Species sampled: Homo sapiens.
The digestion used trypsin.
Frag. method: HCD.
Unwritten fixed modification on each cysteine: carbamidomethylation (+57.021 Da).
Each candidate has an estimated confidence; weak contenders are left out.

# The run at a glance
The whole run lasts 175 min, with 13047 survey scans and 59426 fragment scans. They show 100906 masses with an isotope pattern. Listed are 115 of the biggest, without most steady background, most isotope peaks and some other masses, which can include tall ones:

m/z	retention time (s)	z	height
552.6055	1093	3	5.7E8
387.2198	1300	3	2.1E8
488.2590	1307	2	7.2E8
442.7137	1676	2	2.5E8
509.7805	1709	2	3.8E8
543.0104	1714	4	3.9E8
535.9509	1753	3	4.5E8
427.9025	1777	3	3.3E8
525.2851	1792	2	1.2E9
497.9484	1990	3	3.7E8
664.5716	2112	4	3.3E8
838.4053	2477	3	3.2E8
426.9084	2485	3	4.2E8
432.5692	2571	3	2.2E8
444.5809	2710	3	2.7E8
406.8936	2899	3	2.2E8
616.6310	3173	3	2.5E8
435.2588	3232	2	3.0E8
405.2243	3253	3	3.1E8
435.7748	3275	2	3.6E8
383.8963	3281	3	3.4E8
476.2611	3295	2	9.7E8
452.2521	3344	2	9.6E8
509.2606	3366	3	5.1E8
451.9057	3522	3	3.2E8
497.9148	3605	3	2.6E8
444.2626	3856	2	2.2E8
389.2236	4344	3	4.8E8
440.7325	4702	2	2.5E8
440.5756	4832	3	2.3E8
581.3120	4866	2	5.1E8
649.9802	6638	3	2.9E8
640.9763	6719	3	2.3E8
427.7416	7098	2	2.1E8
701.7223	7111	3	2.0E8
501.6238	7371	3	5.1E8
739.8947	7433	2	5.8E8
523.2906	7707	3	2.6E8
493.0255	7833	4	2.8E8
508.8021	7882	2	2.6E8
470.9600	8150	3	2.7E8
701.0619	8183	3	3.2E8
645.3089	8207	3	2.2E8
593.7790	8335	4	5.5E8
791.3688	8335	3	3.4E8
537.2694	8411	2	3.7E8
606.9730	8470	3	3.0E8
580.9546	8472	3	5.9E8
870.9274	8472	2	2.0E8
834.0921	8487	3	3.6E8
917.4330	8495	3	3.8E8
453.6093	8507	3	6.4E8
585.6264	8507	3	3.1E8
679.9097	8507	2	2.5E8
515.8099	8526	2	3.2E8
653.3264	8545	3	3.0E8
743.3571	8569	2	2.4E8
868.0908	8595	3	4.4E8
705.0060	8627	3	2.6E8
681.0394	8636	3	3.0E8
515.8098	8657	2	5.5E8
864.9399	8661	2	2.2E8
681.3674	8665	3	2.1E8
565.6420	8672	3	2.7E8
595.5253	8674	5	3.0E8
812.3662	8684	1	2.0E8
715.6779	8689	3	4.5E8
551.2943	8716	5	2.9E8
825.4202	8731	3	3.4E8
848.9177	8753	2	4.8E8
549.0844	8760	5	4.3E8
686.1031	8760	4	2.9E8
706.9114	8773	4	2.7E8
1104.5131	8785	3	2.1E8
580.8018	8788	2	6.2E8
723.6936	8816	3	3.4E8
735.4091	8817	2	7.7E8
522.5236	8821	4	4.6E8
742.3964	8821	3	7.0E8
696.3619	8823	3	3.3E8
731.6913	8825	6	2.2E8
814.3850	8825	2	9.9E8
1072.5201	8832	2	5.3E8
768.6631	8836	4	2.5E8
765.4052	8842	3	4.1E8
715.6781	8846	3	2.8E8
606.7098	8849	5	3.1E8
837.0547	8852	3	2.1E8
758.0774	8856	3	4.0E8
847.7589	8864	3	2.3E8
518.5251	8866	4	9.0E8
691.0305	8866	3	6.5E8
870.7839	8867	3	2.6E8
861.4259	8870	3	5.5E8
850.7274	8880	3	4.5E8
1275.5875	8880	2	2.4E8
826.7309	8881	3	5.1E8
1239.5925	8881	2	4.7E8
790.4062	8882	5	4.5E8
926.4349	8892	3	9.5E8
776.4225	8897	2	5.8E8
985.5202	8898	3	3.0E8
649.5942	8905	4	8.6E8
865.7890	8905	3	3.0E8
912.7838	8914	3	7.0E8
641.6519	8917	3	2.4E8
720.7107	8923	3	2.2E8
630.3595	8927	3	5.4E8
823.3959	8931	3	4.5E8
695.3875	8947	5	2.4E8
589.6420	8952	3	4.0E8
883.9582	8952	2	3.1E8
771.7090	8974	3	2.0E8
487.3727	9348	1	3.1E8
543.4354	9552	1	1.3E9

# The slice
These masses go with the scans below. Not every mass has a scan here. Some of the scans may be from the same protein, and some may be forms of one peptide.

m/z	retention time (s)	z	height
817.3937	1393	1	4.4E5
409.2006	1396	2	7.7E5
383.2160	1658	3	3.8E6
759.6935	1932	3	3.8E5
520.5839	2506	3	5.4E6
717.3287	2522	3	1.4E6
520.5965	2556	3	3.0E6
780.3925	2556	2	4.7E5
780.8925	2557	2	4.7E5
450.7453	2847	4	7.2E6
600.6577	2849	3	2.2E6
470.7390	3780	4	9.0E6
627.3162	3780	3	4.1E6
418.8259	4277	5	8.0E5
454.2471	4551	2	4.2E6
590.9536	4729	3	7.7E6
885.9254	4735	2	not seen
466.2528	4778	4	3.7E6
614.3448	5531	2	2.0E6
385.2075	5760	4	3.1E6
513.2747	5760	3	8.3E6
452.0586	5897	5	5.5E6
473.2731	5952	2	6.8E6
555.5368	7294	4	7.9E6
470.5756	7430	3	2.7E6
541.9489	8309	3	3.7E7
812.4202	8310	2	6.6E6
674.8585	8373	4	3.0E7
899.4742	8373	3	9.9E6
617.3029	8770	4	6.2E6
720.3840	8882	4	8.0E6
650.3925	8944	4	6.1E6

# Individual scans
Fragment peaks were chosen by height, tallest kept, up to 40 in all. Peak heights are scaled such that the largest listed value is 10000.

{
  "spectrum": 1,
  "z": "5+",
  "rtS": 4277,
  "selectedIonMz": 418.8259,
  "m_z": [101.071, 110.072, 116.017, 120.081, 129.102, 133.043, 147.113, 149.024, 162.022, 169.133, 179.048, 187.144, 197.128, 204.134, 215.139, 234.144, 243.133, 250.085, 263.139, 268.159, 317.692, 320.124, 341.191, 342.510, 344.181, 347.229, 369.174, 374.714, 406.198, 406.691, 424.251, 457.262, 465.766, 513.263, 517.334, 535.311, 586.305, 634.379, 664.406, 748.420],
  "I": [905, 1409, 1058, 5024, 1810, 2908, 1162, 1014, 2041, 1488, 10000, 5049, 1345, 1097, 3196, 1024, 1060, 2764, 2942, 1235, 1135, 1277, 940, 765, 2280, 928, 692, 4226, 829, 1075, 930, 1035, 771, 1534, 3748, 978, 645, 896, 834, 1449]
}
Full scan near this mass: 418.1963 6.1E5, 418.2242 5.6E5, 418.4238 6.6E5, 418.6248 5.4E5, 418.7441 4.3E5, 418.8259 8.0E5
ID: RHLQVNVTNPVQCSLHGK picked at isotope +3
Conf.: 90%
Protein: Unconventional myosin-Id (MYO1D, O94832)
Marked peaks: 147.113 y1; 204.134 y2; 341.191 y3; 513.263 y9 2+; 342.510 y9 3+; 535.311 b4; 268.159 b4 2+; 634.379 b5; 317.692 b5 2+; 748.420 b6; 374.714 b6 2+; 424.251 b7 2+; 129.102 y1-H2O; 406.198 y7-H2O 2+; 406.691 y7-NH3 2+; 465.766 b8-H2O 2+; 101.071 imm Q; 110.072 imm H; 133.043 imm C(cam)

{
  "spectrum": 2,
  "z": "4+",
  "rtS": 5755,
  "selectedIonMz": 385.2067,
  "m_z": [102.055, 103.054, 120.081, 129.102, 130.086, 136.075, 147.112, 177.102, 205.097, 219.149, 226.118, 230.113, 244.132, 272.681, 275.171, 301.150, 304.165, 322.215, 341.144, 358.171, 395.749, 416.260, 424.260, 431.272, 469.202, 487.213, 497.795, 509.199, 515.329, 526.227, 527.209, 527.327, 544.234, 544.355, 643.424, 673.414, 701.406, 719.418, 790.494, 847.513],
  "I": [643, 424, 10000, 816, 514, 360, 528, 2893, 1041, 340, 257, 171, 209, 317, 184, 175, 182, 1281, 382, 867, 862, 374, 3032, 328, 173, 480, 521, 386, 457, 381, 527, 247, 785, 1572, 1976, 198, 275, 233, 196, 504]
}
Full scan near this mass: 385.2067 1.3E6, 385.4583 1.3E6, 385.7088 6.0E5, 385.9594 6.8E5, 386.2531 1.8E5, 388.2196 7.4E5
ID: KDNEGFGFVLRGAK
Conf.: 99%
Protein: SH3 and multiple ankyrin repeat domains protein 2 (SHANK2, Q9UPX8)
Marked peaks: 147.112 y1; 275.171 y3; 431.272 y4; 544.355 y5; 272.681 y5 2+; 643.424 y6; 322.215 y6 2+; 790.494 y7; 395.749 y7 2+; 847.513 y8; 424.260 y8 2+; 497.795 y9 2+; 358.171 b3; 487.213 b4; 544.234 b5; 129.102 y1-H2O; 130.086 y1-NH3; 527.327 y5-NH3; 226.118 b2-H2O; 341.144 b3-NH3; 469.202 b4-H2O; 526.227 b5-H2O; 527.209 b5-NH3; 177.102 internal GF-CO; 205.097 internal GF; 304.165 internal GFV; 102.055 imm E; 120.081 imm F

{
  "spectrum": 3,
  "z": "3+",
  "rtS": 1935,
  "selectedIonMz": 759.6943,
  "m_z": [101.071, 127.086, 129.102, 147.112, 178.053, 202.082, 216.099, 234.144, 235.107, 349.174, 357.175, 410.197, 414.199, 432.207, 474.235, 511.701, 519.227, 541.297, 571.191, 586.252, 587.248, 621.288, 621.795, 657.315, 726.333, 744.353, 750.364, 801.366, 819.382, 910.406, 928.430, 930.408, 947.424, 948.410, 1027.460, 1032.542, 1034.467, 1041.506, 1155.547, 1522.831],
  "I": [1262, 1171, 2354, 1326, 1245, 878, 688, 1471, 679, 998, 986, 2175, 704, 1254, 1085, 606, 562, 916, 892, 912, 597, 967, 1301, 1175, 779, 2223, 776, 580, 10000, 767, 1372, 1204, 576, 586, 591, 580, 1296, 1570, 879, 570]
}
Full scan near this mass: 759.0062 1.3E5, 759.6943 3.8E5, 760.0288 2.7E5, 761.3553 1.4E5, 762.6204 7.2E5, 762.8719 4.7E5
ID: KSDTPQSPSLNSSQPTNSADSK picked at isotope +1
Conf.: 99%
Protein: SH3 and multiple ankyrin repeat domains protein 2 (SHANK2, Q9UPX8)
Marked peaks: 147.112 y1; 234.144 y2; 349.174 y3; 621.288 y6; 819.382 y8; 410.197 y8 2+; 947.424 y9; 1034.467 y10; 432.207 b4; 657.315 b6; 744.353 b7; 928.430 b9; 1041.506 b10; 1155.547 b11; 621.795 b12 2+; 129.102 y1-H2O; 801.366 y8-H2O; 930.408 y9-NH3; 414.199 b4-H2O; 726.333 b7-H2O; 202.082 internal NS; 216.099 internal QS; 101.071 imm Q

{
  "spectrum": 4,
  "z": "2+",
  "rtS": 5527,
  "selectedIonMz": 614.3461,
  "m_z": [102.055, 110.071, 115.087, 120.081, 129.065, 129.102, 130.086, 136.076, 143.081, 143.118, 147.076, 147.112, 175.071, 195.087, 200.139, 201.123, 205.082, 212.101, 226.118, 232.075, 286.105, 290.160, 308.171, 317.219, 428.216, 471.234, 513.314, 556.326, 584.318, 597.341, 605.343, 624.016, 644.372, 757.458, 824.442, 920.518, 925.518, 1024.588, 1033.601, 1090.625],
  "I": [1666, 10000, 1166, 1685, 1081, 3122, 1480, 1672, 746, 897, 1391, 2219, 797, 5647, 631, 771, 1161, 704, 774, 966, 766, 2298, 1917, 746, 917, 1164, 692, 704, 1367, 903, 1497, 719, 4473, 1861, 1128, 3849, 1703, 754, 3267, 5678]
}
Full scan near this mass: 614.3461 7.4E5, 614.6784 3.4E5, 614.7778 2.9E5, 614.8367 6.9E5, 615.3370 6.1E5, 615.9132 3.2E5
ID: HGLYLPTRVTA
Conf.: 99%
Protein: Fatty acid synthase (FASN, P49327)
Marked peaks: 644.372 y6; 757.458 y7; 920.518 y8; 1033.601 y9; 1090.625 y10; 195.087 b2; 308.171 b3; 471.234 b4; 584.318 b5; 290.160 b3-H2O; 556.326 a5; 605.343 precursor-H2O 2+; 201.123 internal VT; 110.071 imm H; 136.076 imm Y

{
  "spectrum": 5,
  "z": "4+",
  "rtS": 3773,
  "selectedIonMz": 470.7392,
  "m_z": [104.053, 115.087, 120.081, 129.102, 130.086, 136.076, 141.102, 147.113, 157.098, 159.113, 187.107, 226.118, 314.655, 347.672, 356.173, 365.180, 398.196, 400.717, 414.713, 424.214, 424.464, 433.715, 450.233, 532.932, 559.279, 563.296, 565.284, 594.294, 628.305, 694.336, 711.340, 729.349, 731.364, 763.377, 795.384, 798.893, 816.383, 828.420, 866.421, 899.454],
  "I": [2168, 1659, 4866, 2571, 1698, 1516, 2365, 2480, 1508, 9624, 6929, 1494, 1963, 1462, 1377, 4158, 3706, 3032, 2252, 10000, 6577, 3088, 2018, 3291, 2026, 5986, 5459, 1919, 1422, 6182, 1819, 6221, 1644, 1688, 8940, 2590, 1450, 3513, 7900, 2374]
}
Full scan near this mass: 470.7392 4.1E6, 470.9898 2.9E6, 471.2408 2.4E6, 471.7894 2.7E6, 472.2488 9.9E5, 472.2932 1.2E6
ID: VSPATRSDTVATMMREK
Conf.: 99%
Protein: SH3 and multiple ankyrin repeat domains protein 2 (SHANK2, Q9UPX8)
Marked peaks: 147.113 y1; 563.296 y4; 694.336 y5; 347.672 y5 2+; 795.384 y6; 398.196 y6 2+; 866.421 y7; 433.715 y7 2+; 763.377 y13 2+; 798.893 y14 2+; 532.932 y14 3+; 565.284 y15 3+; 424.214 y15 4+; 594.294 y16 3+; 187.107 b2; 129.102 y1-H2O; 130.086 y1-NH3; 159.113 a2; 628.305 internal PATRSD; 104.053 imm M; 424.464 y15 4+ M+1

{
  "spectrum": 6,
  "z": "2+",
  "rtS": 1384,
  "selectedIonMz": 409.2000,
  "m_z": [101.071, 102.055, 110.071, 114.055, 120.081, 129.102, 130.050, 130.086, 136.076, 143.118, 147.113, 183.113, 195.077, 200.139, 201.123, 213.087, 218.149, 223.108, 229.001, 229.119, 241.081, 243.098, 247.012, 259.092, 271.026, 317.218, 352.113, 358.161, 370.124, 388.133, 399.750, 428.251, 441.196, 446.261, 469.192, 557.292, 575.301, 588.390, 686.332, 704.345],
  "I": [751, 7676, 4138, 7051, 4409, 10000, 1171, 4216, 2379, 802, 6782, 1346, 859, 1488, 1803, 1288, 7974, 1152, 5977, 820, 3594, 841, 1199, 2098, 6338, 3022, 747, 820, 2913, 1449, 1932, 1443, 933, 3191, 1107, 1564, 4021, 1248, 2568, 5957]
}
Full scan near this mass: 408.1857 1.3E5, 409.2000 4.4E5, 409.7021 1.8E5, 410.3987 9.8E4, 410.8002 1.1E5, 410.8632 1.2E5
ID: [+42.0106]-AEEEVAK
Conf.: 99%
Protein: Rabankyrin-5 (ANKFY1, Q9P2R3)
Marked peaks: 147.113 y1; 218.149 y2; 317.218 y3; 446.261 y4; 575.301 y5; 704.345 y6; 114.055 b1; 243.098 b2; 129.102 y1-H2O; 130.086 y1-NH3; 200.139 y2-H2O; 201.123 y2-NH3; 428.251 y4-H2O; 557.292 y5-H2O; 686.332 y6-H2O; 229.119 internal EV; 241.081 internal EE-H2O; 259.092 internal EE; 358.161 internal EEV; 370.124 internal EEE-H2O; 388.133 internal EEE; 102.055 imm E

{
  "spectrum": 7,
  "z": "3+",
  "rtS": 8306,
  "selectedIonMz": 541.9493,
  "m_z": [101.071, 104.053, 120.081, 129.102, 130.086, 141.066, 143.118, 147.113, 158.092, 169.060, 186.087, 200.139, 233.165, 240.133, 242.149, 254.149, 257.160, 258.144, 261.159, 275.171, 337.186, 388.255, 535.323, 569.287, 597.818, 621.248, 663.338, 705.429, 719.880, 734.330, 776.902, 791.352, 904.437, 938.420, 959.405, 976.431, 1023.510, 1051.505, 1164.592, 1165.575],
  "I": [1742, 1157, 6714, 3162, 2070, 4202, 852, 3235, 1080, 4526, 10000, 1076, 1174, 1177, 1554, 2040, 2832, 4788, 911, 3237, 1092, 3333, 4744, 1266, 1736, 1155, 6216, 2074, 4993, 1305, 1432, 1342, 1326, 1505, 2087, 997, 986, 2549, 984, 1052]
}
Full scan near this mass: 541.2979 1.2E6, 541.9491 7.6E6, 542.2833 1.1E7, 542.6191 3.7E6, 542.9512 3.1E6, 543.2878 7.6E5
ID: ANIMRMSDGLFLQK
Conf.: 99%
Protein: Isocitrate dehydrogenase [NAD] subunit alpha, mitochondrial (IDH3A, P50213)
Marked peaks: 147.113 y1; 275.171 y2; 388.255 y3; 535.323 y4; 705.429 y6; 597.818 y10 2+; 663.338 y11 2+; 719.880 y12 2+; 776.902 y13 2+; 186.087 b2; 976.431 b9; 129.102 y1-H2O; 130.086 y1-NH3; 257.160 y2-H2O; 258.144 y2-NH3; 169.060 b2-NH3; 569.287 b5-NH3; 959.405 b9-NH3; 158.092 a2; 233.165 internal LF-CO; 242.149 internal LQ; 261.159 internal LF; 101.071 imm Q; 104.053 imm M; 120.081 imm F

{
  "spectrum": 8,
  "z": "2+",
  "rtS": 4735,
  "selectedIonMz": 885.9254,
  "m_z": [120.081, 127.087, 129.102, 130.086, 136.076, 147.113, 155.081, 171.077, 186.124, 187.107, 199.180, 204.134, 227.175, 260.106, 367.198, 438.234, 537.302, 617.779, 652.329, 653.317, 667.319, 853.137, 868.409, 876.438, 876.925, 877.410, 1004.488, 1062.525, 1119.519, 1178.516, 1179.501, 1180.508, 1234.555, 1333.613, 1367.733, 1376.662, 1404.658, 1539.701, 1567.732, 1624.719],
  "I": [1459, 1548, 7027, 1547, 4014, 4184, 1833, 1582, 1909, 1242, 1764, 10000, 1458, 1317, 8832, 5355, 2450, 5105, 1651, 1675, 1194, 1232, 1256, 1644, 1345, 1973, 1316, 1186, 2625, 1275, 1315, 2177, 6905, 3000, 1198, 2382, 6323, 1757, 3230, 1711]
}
ID: LIERCGFQDDVAYGK
Conf.: 99%
Protein: Unconventional myosin-Id (MYO1D, O94832)
Marked peaks: 147.113 y1; 204.134 y2; 367.198 y3; 438.234 y4; 537.302 y5; 652.329 y6; 227.175 b2; 876.438 b7; 1004.488 b8; 1119.519 b9; 1234.555 b10; 617.779 b10 2+; 1333.613 b11; 667.319 b11 2+; 1404.658 b12; 1567.732 b13; 129.102 y1-H2O; 130.086 y1-NH3; 186.124 y2-H2O; 187.107 y2-NH3; 199.180 a2; 1376.662 a12; 876.925 precursor-H2O 2+; 877.410 precursor-NH3 2+; 120.081 imm F; 136.076 imm Y

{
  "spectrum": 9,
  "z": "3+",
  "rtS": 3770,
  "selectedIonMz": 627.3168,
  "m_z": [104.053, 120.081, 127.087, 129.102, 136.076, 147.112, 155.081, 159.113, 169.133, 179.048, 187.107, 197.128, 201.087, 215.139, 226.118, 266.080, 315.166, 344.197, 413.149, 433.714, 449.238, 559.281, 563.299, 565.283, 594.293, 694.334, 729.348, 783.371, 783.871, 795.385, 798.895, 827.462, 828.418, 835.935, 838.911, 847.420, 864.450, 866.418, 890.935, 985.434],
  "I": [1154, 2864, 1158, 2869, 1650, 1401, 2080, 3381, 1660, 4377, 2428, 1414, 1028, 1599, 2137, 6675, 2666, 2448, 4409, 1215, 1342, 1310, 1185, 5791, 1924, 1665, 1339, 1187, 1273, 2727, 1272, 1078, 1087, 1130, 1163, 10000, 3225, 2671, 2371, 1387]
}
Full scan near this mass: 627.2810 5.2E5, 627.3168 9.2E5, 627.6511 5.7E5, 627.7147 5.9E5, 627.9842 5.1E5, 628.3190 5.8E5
The same neutral mass as scan 5, in a different charge state and at about the same time. The peaks in common include scan 5's y4, y5, y6, y7, y7 2+, y14 2+, y15 3+ and y16 3+.
ID: VSPATRSDTVATMMREK
Conf.: 99%
Protein: SH3 and multiple ankyrin repeat domains protein 2 (SHANK2, Q9UPX8)
Marked peaks: 147.112 y1; 563.299 y4; 694.334 y5; 795.385 y6; 866.418 y7; 433.714 y7 2+; 798.895 y14 2+; 847.420 y15 2+; 565.283 y15 3+; 890.935 y16 2+; 594.293 y16 3+; 187.107 b2; 129.102 y1-H2O; 838.911 y15-NH3 2+; 159.113 a2; 104.053 imm M

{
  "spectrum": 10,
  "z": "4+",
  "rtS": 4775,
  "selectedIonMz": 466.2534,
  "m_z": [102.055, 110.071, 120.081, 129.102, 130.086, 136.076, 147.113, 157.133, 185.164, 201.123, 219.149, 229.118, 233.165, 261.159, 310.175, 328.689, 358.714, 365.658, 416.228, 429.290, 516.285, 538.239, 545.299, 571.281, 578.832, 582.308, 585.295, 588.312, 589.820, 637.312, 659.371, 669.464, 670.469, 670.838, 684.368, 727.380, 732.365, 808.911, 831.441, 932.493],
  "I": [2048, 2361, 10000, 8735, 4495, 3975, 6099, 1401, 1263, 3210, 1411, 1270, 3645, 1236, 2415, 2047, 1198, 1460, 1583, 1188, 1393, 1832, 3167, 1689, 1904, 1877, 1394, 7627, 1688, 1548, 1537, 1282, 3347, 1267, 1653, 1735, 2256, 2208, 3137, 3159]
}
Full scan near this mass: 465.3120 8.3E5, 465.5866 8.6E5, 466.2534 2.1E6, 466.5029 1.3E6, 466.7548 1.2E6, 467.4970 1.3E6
ID: VEDRAIFVTDRHLYK
Conf.: 99%
Protein: Unconventional myosin-Id (MYO1D, O94832)
Marked peaks: 147.113 y1; 310.175 y2; 358.714 y5 2+; 932.493 y7; 589.820 y9 2+; 545.299 y13 3+; 588.312 y14 3+; 229.118 b2; 571.281 b5; 684.368 b6; 831.441 b7; 516.285 b9 2+; 129.102 y1-H2O; 130.086 y1-NH3; 201.123 a2; 233.165 internal IF-CO; 261.159 internal IF; 102.055 imm E; 110.071 imm H; 120.081 imm F; 136.076 imm Y

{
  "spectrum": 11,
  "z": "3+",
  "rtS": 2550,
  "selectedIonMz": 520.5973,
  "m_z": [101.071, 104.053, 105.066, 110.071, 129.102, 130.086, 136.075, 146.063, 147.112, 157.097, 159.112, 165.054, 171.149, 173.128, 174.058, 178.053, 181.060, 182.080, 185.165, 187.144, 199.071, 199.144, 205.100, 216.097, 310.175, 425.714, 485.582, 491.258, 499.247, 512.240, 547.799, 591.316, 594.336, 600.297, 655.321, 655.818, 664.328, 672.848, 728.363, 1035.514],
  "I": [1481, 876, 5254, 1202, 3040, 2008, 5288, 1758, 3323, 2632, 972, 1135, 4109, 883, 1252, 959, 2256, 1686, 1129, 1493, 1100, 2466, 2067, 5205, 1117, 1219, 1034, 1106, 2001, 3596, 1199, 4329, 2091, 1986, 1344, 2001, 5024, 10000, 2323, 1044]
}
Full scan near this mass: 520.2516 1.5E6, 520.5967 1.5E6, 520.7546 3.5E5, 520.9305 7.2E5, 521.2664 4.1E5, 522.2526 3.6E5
ID: SQYSLTRAQQSYK
Conf.: 99%
Protein: Ubiquitin-conjugating enzyme E2 Q1 (UBE2Q1, Q7Z7E8)
Marked peaks: 147.112 y1; 310.175 y2; 491.258 y8 2+; 547.799 y9 2+; 591.316 y10 2+; 672.848 y11 2+; 216.097 b2; 1035.514 b9; 129.102 y1-H2O; 130.086 y1-NH3; 664.328 y11-NH3 2+; 728.363 y12-NH3 2+; 199.071 b2-NH3; 101.071 imm Q; 136.075 imm Y

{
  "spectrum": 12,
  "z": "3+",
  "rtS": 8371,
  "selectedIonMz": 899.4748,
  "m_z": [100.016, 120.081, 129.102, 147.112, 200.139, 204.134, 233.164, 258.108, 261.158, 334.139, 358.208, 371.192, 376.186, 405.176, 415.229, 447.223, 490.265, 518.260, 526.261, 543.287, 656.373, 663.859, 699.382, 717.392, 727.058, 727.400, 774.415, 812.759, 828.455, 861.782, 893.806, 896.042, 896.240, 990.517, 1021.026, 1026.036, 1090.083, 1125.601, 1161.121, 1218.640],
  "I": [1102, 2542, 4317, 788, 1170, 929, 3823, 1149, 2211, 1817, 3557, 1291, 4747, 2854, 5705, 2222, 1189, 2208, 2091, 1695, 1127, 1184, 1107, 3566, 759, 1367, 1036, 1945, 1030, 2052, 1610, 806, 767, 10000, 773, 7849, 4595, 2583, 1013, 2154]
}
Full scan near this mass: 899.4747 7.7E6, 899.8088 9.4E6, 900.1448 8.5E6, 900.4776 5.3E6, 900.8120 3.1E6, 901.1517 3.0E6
ID: IFDAAKAPIQWEERNVTAIQGPGGK
Conf.: 99%
Protein: Isocitrate dehydrogenase [NAD] subunit alpha, mitochondrial (IDH3A, P50213)
Marked peaks: 147.112 y1; 204.134 y2; 358.208 y4; 415.229 y5; 543.287 y6; 656.373 y7; 828.455 y9; 663.859 y13 2+; 990.517 y18 2+; 1026.036 y19 2+; 1090.083 y20 2+; 1125.601 y21 2+; 1161.121 y22 2+; 774.415 y22 3+; 812.759 y23 3+; 861.782 y24 3+; 261.158 b2; 376.186 b3; 447.223 b4; 518.260 b5; 717.392 b7; 1021.026 b18 2+; 1218.640 b22 2+; 129.102 y1-H2O; 526.261 y6-NH3; 699.382 b7-H2O; 233.164 a2; 490.265 a5; 893.806 precursor-NH3 3+; 200.139 internal AK; 258.108 internal DAA; 334.139 internal FDA; 405.176 internal FDAA; 120.081 imm F

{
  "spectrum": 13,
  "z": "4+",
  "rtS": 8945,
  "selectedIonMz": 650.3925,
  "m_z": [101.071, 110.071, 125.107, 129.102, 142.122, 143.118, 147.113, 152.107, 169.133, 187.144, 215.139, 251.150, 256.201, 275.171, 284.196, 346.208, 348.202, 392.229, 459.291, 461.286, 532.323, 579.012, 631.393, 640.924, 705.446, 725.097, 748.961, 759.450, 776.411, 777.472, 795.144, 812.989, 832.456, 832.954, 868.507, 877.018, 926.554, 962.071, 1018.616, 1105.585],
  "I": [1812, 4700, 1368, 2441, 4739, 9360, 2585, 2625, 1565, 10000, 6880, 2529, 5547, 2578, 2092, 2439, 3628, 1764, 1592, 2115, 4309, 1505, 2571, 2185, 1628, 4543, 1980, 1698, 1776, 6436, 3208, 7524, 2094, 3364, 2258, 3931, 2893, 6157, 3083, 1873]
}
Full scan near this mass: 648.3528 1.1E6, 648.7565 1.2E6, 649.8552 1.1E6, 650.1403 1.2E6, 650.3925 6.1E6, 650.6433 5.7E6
ID: LTPLHLAVQAGSEIIVRNLLLAGAK picked at isotope +1
Conf.: 99%
Protein: Rabankyrin-5 (ANKFY1, Q9P2R3)
Marked peaks: 147.113 y1; 275.171 y3; 346.208 y4; 459.291 y5; 640.924 y12 2+; 705.446 y13 2+; 748.961 y14 2+; 777.472 y15 2+; 812.989 y16 2+; 877.018 y17 2+; 926.554 y18 2+; 962.071 y19 2+; 1018.616 y20 2+; 725.097 y21 3+; 795.144 y23 3+; 215.139 b2; 129.102 y1-H2O; 868.507 y17-NH3 2+; 187.144 a2; 284.196 a3; 251.150 internal LH; 348.202 internal PLH; 461.286 internal PLHL; 532.323 internal PLHLA; 631.393 internal PLHLAV; 101.071 imm Q; 110.071 imm H

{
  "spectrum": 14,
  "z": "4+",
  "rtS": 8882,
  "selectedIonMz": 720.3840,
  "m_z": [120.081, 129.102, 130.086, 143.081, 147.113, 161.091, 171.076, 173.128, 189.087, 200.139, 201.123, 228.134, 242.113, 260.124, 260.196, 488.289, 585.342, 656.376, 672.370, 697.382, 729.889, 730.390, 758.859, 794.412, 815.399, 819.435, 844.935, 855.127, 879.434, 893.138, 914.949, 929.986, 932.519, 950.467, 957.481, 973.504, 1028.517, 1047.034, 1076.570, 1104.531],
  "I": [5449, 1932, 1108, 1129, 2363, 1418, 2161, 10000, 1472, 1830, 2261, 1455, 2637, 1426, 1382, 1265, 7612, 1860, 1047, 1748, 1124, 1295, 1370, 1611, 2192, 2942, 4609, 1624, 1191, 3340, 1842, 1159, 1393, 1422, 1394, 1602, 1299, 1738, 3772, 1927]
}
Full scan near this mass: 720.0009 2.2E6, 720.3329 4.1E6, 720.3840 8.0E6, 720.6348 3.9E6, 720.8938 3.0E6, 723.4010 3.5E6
ID: SIDSRIFLSGITEEERQFLAPPMLK picked at isotope +1
Conf.: 99%
Protein: SH3 and multiple ankyrin repeat domains protein 2 (SHANK2, Q9UPX8)
Marked peaks: 147.113 y1; 260.196 y2; 488.289 y4; 585.342 y5; 656.376 y6; 729.889 y12 2+; 794.412 y13 2+; 844.935 y14 2+; 929.986 y16 2+; 973.504 y17 2+; 893.138 y23 3+; 201.123 b2; 672.370 b6; 819.435 b7; 932.519 b8; 1076.570 b10; 129.102 y1-H2O; 130.086 y1-NH3; 173.128 a2; 120.081 imm F; 730.390 y12 2+ M+1

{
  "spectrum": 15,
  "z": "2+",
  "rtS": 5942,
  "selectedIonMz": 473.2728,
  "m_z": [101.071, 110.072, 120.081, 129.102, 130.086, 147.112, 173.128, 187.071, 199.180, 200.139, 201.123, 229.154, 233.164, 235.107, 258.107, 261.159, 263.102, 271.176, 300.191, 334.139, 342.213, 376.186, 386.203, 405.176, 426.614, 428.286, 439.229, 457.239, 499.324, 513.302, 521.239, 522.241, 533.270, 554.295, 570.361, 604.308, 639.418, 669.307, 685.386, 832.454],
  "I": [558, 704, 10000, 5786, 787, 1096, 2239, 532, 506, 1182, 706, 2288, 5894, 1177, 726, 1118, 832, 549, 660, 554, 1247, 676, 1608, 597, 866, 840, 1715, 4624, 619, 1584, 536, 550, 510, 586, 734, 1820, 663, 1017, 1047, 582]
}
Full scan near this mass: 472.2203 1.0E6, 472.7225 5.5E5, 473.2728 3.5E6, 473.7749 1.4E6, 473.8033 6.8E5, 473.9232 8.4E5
ID: IFDAAKAPI
Conf.: 99%
Protein: Isocitrate dehydrogenase [NAD] subunit alpha, mitochondrial (IDH3A, P50213)
Marked peaks: 229.154 y2; 300.191 y3; 428.286 y4; 499.324 y5; 570.361 y6; 685.386 y7; 832.454 y8; 261.159 b2; 376.186 b3; 233.164 a2; 187.071 internal DA; 200.139 internal AK; 235.107 internal FD-CO; 258.107 internal DAA; 263.102 internal FD; 271.176 internal AAK; 334.139 internal FDA; 342.213 internal AAKA; 386.203 internal DAAK; 405.176 internal FDAA; 120.081 imm F

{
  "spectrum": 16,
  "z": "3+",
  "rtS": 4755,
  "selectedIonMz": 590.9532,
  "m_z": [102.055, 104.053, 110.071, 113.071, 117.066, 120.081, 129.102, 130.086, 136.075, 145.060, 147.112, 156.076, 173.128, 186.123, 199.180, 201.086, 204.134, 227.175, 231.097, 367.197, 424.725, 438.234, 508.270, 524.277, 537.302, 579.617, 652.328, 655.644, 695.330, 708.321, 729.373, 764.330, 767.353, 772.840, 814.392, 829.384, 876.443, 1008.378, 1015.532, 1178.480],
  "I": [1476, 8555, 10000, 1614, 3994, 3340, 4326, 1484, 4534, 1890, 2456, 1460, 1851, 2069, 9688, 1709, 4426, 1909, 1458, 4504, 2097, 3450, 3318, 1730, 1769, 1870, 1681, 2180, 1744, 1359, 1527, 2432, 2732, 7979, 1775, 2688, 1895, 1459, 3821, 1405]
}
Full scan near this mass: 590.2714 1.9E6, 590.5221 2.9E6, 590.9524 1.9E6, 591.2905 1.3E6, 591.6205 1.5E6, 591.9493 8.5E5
Same neutral mass as scan 8, at another charge and at about the same time. The peaks in common include scan 8's b2, b7, y1, y2, y3, y4, y5 and y6.
ID: LIERCGFQDDVAYGK
Conf.: 99%
Protein: Unconventional myosin-Id (MYO1D, O94832)
Marked peaks: 147.112 y1; 204.134 y2; 367.197 y3; 438.234 y4; 537.302 y5; 652.328 y6; 767.353 y7; 708.321 y12 2+; 772.840 y13 2+; 829.384 y14 2+; 227.175 b2; 729.373 b6; 876.443 b7; 129.102 y1-H2O; 130.086 y1-NH3; 186.123 y2-H2O; 764.330 y13-NH3 2+; 199.180 a2; 102.055 imm E; 120.081 imm F; 136.075 imm Y

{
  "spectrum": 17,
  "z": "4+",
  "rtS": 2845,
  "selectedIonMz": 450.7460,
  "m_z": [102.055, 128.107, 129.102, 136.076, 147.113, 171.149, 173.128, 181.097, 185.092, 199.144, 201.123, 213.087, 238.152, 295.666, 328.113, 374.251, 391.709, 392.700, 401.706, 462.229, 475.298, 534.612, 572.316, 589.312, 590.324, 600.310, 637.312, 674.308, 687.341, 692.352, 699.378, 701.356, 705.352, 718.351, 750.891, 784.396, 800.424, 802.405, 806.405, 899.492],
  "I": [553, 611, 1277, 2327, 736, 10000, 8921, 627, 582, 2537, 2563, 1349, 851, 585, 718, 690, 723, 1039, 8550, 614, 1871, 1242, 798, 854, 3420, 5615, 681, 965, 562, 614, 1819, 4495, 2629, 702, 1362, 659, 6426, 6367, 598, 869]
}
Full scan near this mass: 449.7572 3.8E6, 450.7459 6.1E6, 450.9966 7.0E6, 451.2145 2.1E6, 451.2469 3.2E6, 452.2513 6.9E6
ID: VVTVTRNLDPDDTARK
Conf.: 99%
Protein: SH3 and multiple ankyrin repeat domains protein 2 (SHANK2, Q9UPX8)
Marked peaks: 147.113 y1; 374.251 y3; 475.298 y4; 238.152 y4 2+; 590.324 y5; 295.666 y5 2+; 705.352 y6; 802.405 y7; 401.706 y7 2+; 701.356 y12 2+; 750.891 y13 2+; 534.612 y14 3+; 199.144 b2; 129.102 y1-H2O; 572.316 y5-H2O; 687.341 y6-H2O; 784.396 y7-H2O; 392.700 y7-H2O 2+; 692.352 y12-H2O 2+; 171.149 a2; 173.128 internal VT-CO; 185.092 internal DP-CO; 201.123 internal VT; 213.087 internal DP; 328.113 internal DPD

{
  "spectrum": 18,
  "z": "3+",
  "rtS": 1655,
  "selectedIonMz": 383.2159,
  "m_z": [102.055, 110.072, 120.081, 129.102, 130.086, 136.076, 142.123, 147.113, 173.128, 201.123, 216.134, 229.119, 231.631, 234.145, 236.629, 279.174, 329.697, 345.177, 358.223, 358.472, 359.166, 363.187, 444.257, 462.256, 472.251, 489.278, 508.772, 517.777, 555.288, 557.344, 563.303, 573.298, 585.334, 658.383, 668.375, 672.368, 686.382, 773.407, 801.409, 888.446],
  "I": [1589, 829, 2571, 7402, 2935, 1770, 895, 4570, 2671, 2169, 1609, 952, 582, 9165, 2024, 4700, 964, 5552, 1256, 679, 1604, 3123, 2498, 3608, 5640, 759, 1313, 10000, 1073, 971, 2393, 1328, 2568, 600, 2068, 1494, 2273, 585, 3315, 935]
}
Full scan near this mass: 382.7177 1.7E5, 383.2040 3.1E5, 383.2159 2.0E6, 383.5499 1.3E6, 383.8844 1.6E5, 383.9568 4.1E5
ID: LSRDITVESK
Conf.: 99%
Protein: Translin-associated protein X (TSNAX, Q99598)
Marked peaks: 147.113 y1; 234.145 y2; 363.187 y3; 462.256 y4; 231.631 y4 2+; 563.303 y5; 517.777 y9 2+; 201.123 b2; 472.251 b4; 236.629 b4 2+; 585.334 b5; 686.382 b6; 129.102 y1-H2O; 130.086 y1-NH3; 216.134 y2-H2O; 345.177 y3-H2O; 773.407 y7-H2O; 508.772 y9-H2O 2+; 668.375 b6-H2O; 173.128 a2; 444.257 a4; 557.344 a5; 658.383 a6; 229.119 internal DI; 359.166 internal SRD; 102.055 imm E

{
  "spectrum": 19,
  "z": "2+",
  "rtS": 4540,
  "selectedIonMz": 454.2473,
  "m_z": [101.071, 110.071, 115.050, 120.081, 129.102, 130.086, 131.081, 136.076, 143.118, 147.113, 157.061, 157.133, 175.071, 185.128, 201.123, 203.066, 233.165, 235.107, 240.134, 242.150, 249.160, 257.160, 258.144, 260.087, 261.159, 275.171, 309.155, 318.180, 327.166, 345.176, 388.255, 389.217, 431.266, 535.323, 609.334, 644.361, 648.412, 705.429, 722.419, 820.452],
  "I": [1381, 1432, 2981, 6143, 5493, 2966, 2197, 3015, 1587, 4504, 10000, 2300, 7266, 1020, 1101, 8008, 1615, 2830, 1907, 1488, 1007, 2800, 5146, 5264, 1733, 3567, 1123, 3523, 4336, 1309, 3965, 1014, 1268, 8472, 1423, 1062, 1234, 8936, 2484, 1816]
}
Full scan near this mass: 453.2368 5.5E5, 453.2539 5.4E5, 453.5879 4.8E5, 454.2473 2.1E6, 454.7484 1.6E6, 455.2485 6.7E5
Compared with scan 7, the neutral mass is about 716.35 Da lighter. Shared peaks include that scan's y1, y2, y3, y4 and y6. Moved by the same mass: that scan's b9 to 260.087 (b3 here).
ID: SDGLFLQK
Conf.: 99%
Protein: Isocitrate dehydrogenase [NAD] subunit alpha, mitochondrial (IDH3A, P50213)
Marked peaks: 147.113 y1; 275.171 y2; 388.255 y3; 535.323 y4; 648.412 y5; 705.429 y6; 820.452 y7; 203.066 b2; 260.087 b3; 129.102 y1-H2O; 130.086 y1-NH3; 257.160 y2-H2O; 258.144 y2-NH3; 175.071 a2; 233.165 internal LF-CO; 242.150 internal LQ; 261.159 internal LF; 318.180 internal GLF; 389.217 internal FLQ; 431.266 internal GLFL; 101.071 imm Q; 120.081 imm F

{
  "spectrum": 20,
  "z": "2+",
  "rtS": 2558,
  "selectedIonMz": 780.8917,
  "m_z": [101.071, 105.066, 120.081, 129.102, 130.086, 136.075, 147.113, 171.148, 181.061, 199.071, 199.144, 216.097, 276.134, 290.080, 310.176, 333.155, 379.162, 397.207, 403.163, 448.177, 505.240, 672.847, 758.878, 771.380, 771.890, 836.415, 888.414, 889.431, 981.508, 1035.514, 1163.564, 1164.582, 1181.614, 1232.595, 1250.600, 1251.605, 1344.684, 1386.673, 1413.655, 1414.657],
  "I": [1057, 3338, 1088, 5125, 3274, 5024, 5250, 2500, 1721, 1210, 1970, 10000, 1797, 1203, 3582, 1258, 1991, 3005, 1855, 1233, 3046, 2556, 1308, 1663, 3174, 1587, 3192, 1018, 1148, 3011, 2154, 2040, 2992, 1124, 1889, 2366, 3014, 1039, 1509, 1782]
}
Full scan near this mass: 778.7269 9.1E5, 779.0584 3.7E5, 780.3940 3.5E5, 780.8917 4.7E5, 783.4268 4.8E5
ID: SQYSLTRAQQSYK picked at isotope +1
Conf.: 99%
Protein: Ubiquitin-conjugating enzyme E2 Q1 (UBE2Q1, Q7Z7E8)
Marked peaks: 147.113 y1; 310.176 y2; 397.207 y3; 981.508 y8; 1181.614 y10; 1344.684 y11; 672.847 y11 2+; 216.097 b2; 379.162 b3; 836.415 b7; 1035.514 b9; 1163.564 b10; 1250.600 b11; 1413.655 b12; 129.102 y1-H2O; 130.086 y1-NH3; 1164.582 y10-NH3; 199.071 b2-NH3; 448.177 b4-H2O; 1232.595 b11-H2O; 771.380 precursor-H2O 2+; 771.890 precursor-NH3 2+; 101.071 imm Q; 136.075 imm Y; 1251.605 b11 M+1; 1414.657 b12 M+1

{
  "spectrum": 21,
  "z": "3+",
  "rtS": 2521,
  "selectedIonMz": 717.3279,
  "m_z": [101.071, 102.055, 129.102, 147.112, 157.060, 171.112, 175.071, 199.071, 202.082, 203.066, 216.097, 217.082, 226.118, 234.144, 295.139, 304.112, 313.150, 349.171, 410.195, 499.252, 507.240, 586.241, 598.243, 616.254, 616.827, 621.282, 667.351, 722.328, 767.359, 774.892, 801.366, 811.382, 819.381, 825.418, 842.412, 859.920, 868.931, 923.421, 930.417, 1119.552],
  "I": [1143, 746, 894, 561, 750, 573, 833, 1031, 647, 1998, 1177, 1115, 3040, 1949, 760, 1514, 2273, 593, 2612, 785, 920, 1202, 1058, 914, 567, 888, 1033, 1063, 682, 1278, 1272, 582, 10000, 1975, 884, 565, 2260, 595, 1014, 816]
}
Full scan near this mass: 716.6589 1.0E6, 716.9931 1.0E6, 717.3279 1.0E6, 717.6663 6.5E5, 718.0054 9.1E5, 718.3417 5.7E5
ID: SDTPQSPSLNSSQPTNSADSK picked at isotope +2
Conf.: 70%
Other possibilities: SDTPQSPSLN[+0.9840]SSQPTNSADSK picked at isotope +1, probability 25%
Protein: SH3 and multiple ankyrin repeat domains protein 2 (SHANK2, Q9UPX8)
Marked peaks under the best match: 147.112 y1; 234.144 y2; 349.171 y3; 507.240 y5; 621.282 y6; 722.328 y7; 819.381 y8; 410.195 y8 2+; 203.066 b2; 304.112 b3; 616.254 b6; 129.102 y1-H2O; 801.366 y8-H2O; 930.417 y9-NH3; 598.243 b6-H2O; 175.071 a2; 199.071 internal DT-H2O; 202.082 internal NS; 216.097 internal QS; 217.082 internal DT; 226.118 internal PQ; 295.139 internal PQS-H2O; 313.150 internal PQS; 499.252 internal PSLNS; 586.241 internal PTNSAD; 101.071 imm Q

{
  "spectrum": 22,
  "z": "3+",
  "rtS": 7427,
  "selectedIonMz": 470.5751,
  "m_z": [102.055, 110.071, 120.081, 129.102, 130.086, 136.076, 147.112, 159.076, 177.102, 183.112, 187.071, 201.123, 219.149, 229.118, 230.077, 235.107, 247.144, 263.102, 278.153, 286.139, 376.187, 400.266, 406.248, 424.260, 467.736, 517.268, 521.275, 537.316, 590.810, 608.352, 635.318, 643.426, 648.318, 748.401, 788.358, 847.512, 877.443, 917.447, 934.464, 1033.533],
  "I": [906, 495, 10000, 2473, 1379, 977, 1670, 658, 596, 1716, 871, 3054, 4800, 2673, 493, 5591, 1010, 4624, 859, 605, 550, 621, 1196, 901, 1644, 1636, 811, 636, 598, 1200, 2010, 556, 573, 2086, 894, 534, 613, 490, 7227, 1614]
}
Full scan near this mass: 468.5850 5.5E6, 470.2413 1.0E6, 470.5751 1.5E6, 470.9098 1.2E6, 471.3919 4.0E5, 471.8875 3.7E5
ID: IDFVGELNDKMK picked at isotope +1
Conf.: 90%
Marked peaks: 147.112 y1; 278.153 y2; 406.248 y3; 521.275 y4; 635.318 y5; 748.401 y6; 877.443 y7; 934.464 y8; 467.736 y8 2+; 1033.533 y9; 517.268 y9 2+; 590.810 y10 2+; 648.318 y11 2+; 229.118 b2; 376.187 b3; 129.102 y1-H2O; 130.086 y1-NH3; 201.123 a2; 159.076 internal GE-CO; 187.071 internal GE; 219.149 internal FV-CO; 230.077 internal ND; 235.107 internal DF-CO; 247.144 internal FV; 263.102 internal DF; 286.139 internal VGE; 102.055 imm E; 120.081 imm F

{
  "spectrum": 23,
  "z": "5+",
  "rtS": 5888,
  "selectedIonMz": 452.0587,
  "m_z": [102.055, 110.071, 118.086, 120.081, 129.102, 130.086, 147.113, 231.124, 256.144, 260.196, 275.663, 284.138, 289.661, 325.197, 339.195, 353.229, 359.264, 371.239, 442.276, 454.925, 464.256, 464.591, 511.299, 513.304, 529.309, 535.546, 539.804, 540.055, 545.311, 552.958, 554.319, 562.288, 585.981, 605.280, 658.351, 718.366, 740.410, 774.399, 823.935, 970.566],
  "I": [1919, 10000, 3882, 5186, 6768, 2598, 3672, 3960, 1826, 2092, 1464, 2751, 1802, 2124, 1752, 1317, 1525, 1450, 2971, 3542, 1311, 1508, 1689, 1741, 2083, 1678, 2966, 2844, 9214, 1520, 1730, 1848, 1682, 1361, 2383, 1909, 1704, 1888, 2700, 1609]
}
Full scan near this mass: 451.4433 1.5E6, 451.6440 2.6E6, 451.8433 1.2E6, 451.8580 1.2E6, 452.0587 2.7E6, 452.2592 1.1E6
ID: VGHRQVVNMIRQGGNHLVLK picked at isotope +1
Conf.: 90%
Protein: SH3 and multiple ankyrin repeat domains protein 2 (SHANK2, Q9UPX8)
Marked peaks: 147.113 y1; 260.196 y2; 359.264 y3; 740.410 y13 2+; 289.661 b5 2+; 339.195 b6 2+; 823.935 b15 2+; 130.086 y1-NH3; 129.102 a2; 110.071 imm H

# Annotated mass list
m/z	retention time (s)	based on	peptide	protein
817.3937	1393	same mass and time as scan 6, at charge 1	[+42.0106]-AEEEVAK	ANKFY1
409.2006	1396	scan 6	[+42.0106]-AEEEVAK	ANKFY1
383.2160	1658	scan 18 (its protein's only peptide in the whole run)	LSRDITVESK	TSNAX (rests on one peptide)
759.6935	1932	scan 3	KSDTPQSPSLNSSQPTNSADSK picked at isotope +1	SHANK2
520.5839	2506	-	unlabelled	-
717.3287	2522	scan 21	SDTPQSPSLNSSQPTNSADSK picked at isotope +2 (uncertain)	SHANK2
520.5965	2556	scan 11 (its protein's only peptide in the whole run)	SQYSLTRAQQSYK	UBE2Q1 (rests on one peptide)
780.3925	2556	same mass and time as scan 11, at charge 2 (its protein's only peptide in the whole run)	SQYSLTRAQQSYK	UBE2Q1 (rests on one peptide)
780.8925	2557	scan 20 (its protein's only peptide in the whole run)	SQYSLTRAQQSYK picked at isotope +1	UBE2Q1 (rests on one peptide)
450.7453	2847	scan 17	VVTVTRNLDPDDTARK	SHANK2
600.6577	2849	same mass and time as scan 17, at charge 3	VVTVTRNLDPDDTARK	SHANK2
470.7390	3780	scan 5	VSPATRSDTVATMMREK	SHANK2
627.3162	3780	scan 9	VSPATRSDTVATMMREK	SHANK2
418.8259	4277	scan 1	RHLQVNVTNPVQCSLHGK picked at isotope +3	MYO1D
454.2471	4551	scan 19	SDGLFLQK	IDH3A
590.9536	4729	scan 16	LIERCGFQDDVAYGK	MYO1D
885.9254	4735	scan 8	LIERCGFQDDVAYGK	MYO1D
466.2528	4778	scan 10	VEDRAIFVTDRHLYK	MYO1D
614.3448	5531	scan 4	HGLYLPTRVTA	FASN
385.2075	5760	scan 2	KDNEGFGFVLRGAK	SHANK2
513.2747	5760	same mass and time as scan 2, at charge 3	KDNEGFGFVLRGAK	SHANK2
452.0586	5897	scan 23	VGHRQVVNMIRQGGNHLVLK picked at isotope +1	SHANK2
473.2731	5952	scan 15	IFDAAKAPI	IDH3A
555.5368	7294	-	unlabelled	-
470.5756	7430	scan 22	IDFVGELNDKMK picked at isotope +1	-
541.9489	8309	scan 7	ANIMRMSDGLFLQK	IDH3A
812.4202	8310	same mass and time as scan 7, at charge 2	ANIMRMSDGLFLQK	IDH3A
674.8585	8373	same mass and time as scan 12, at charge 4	IFDAAKAPIQWEERNVTAIQGPGGK	IDH3A
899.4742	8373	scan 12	IFDAAKAPIQWEERNVTAIQGPGGK	IDH3A
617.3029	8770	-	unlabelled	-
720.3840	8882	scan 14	SIDSRIFLSGITEEERQFLAPPMLK picked at isotope +1	SHANK2
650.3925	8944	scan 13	LTPLHLAVQAGSEIIVRNLLLAGAK picked at isotope +1	ANKFY1

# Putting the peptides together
- Scans 1, 8, 10 and 16: 3 peptides of Unconventional myosin-Id (MYO1D, O94832). These scans cover residues 662-676, 872-886 and 958-975 of its 1006 residues.
- Scans 2, 3, 5, 9, 14, 17, 21 and 23: 7 peptides of SH3 and multiple ankyrin repeat domains protein 2 (SHANK2, Q9UPX8). These scans cover residues 632-645, 696-731, 849-873, 932-948 and 1442-1463 of its 1849 residues.
- Scans 6 and 13: 2 peptides of Rabankyrin-5 (ANKFY1, Q9P2R3). These scans cover residues 2-8 and 907-931 of its 1169 residues.
- Scans 7, 12, 15 and 19: 4 peptides of Isocitrate dehydrogenase [NAD] subunit alpha, mitochondrial (IDH3A, P50213). These scans cover residues 53-77 and 201-214 of its 366 residues.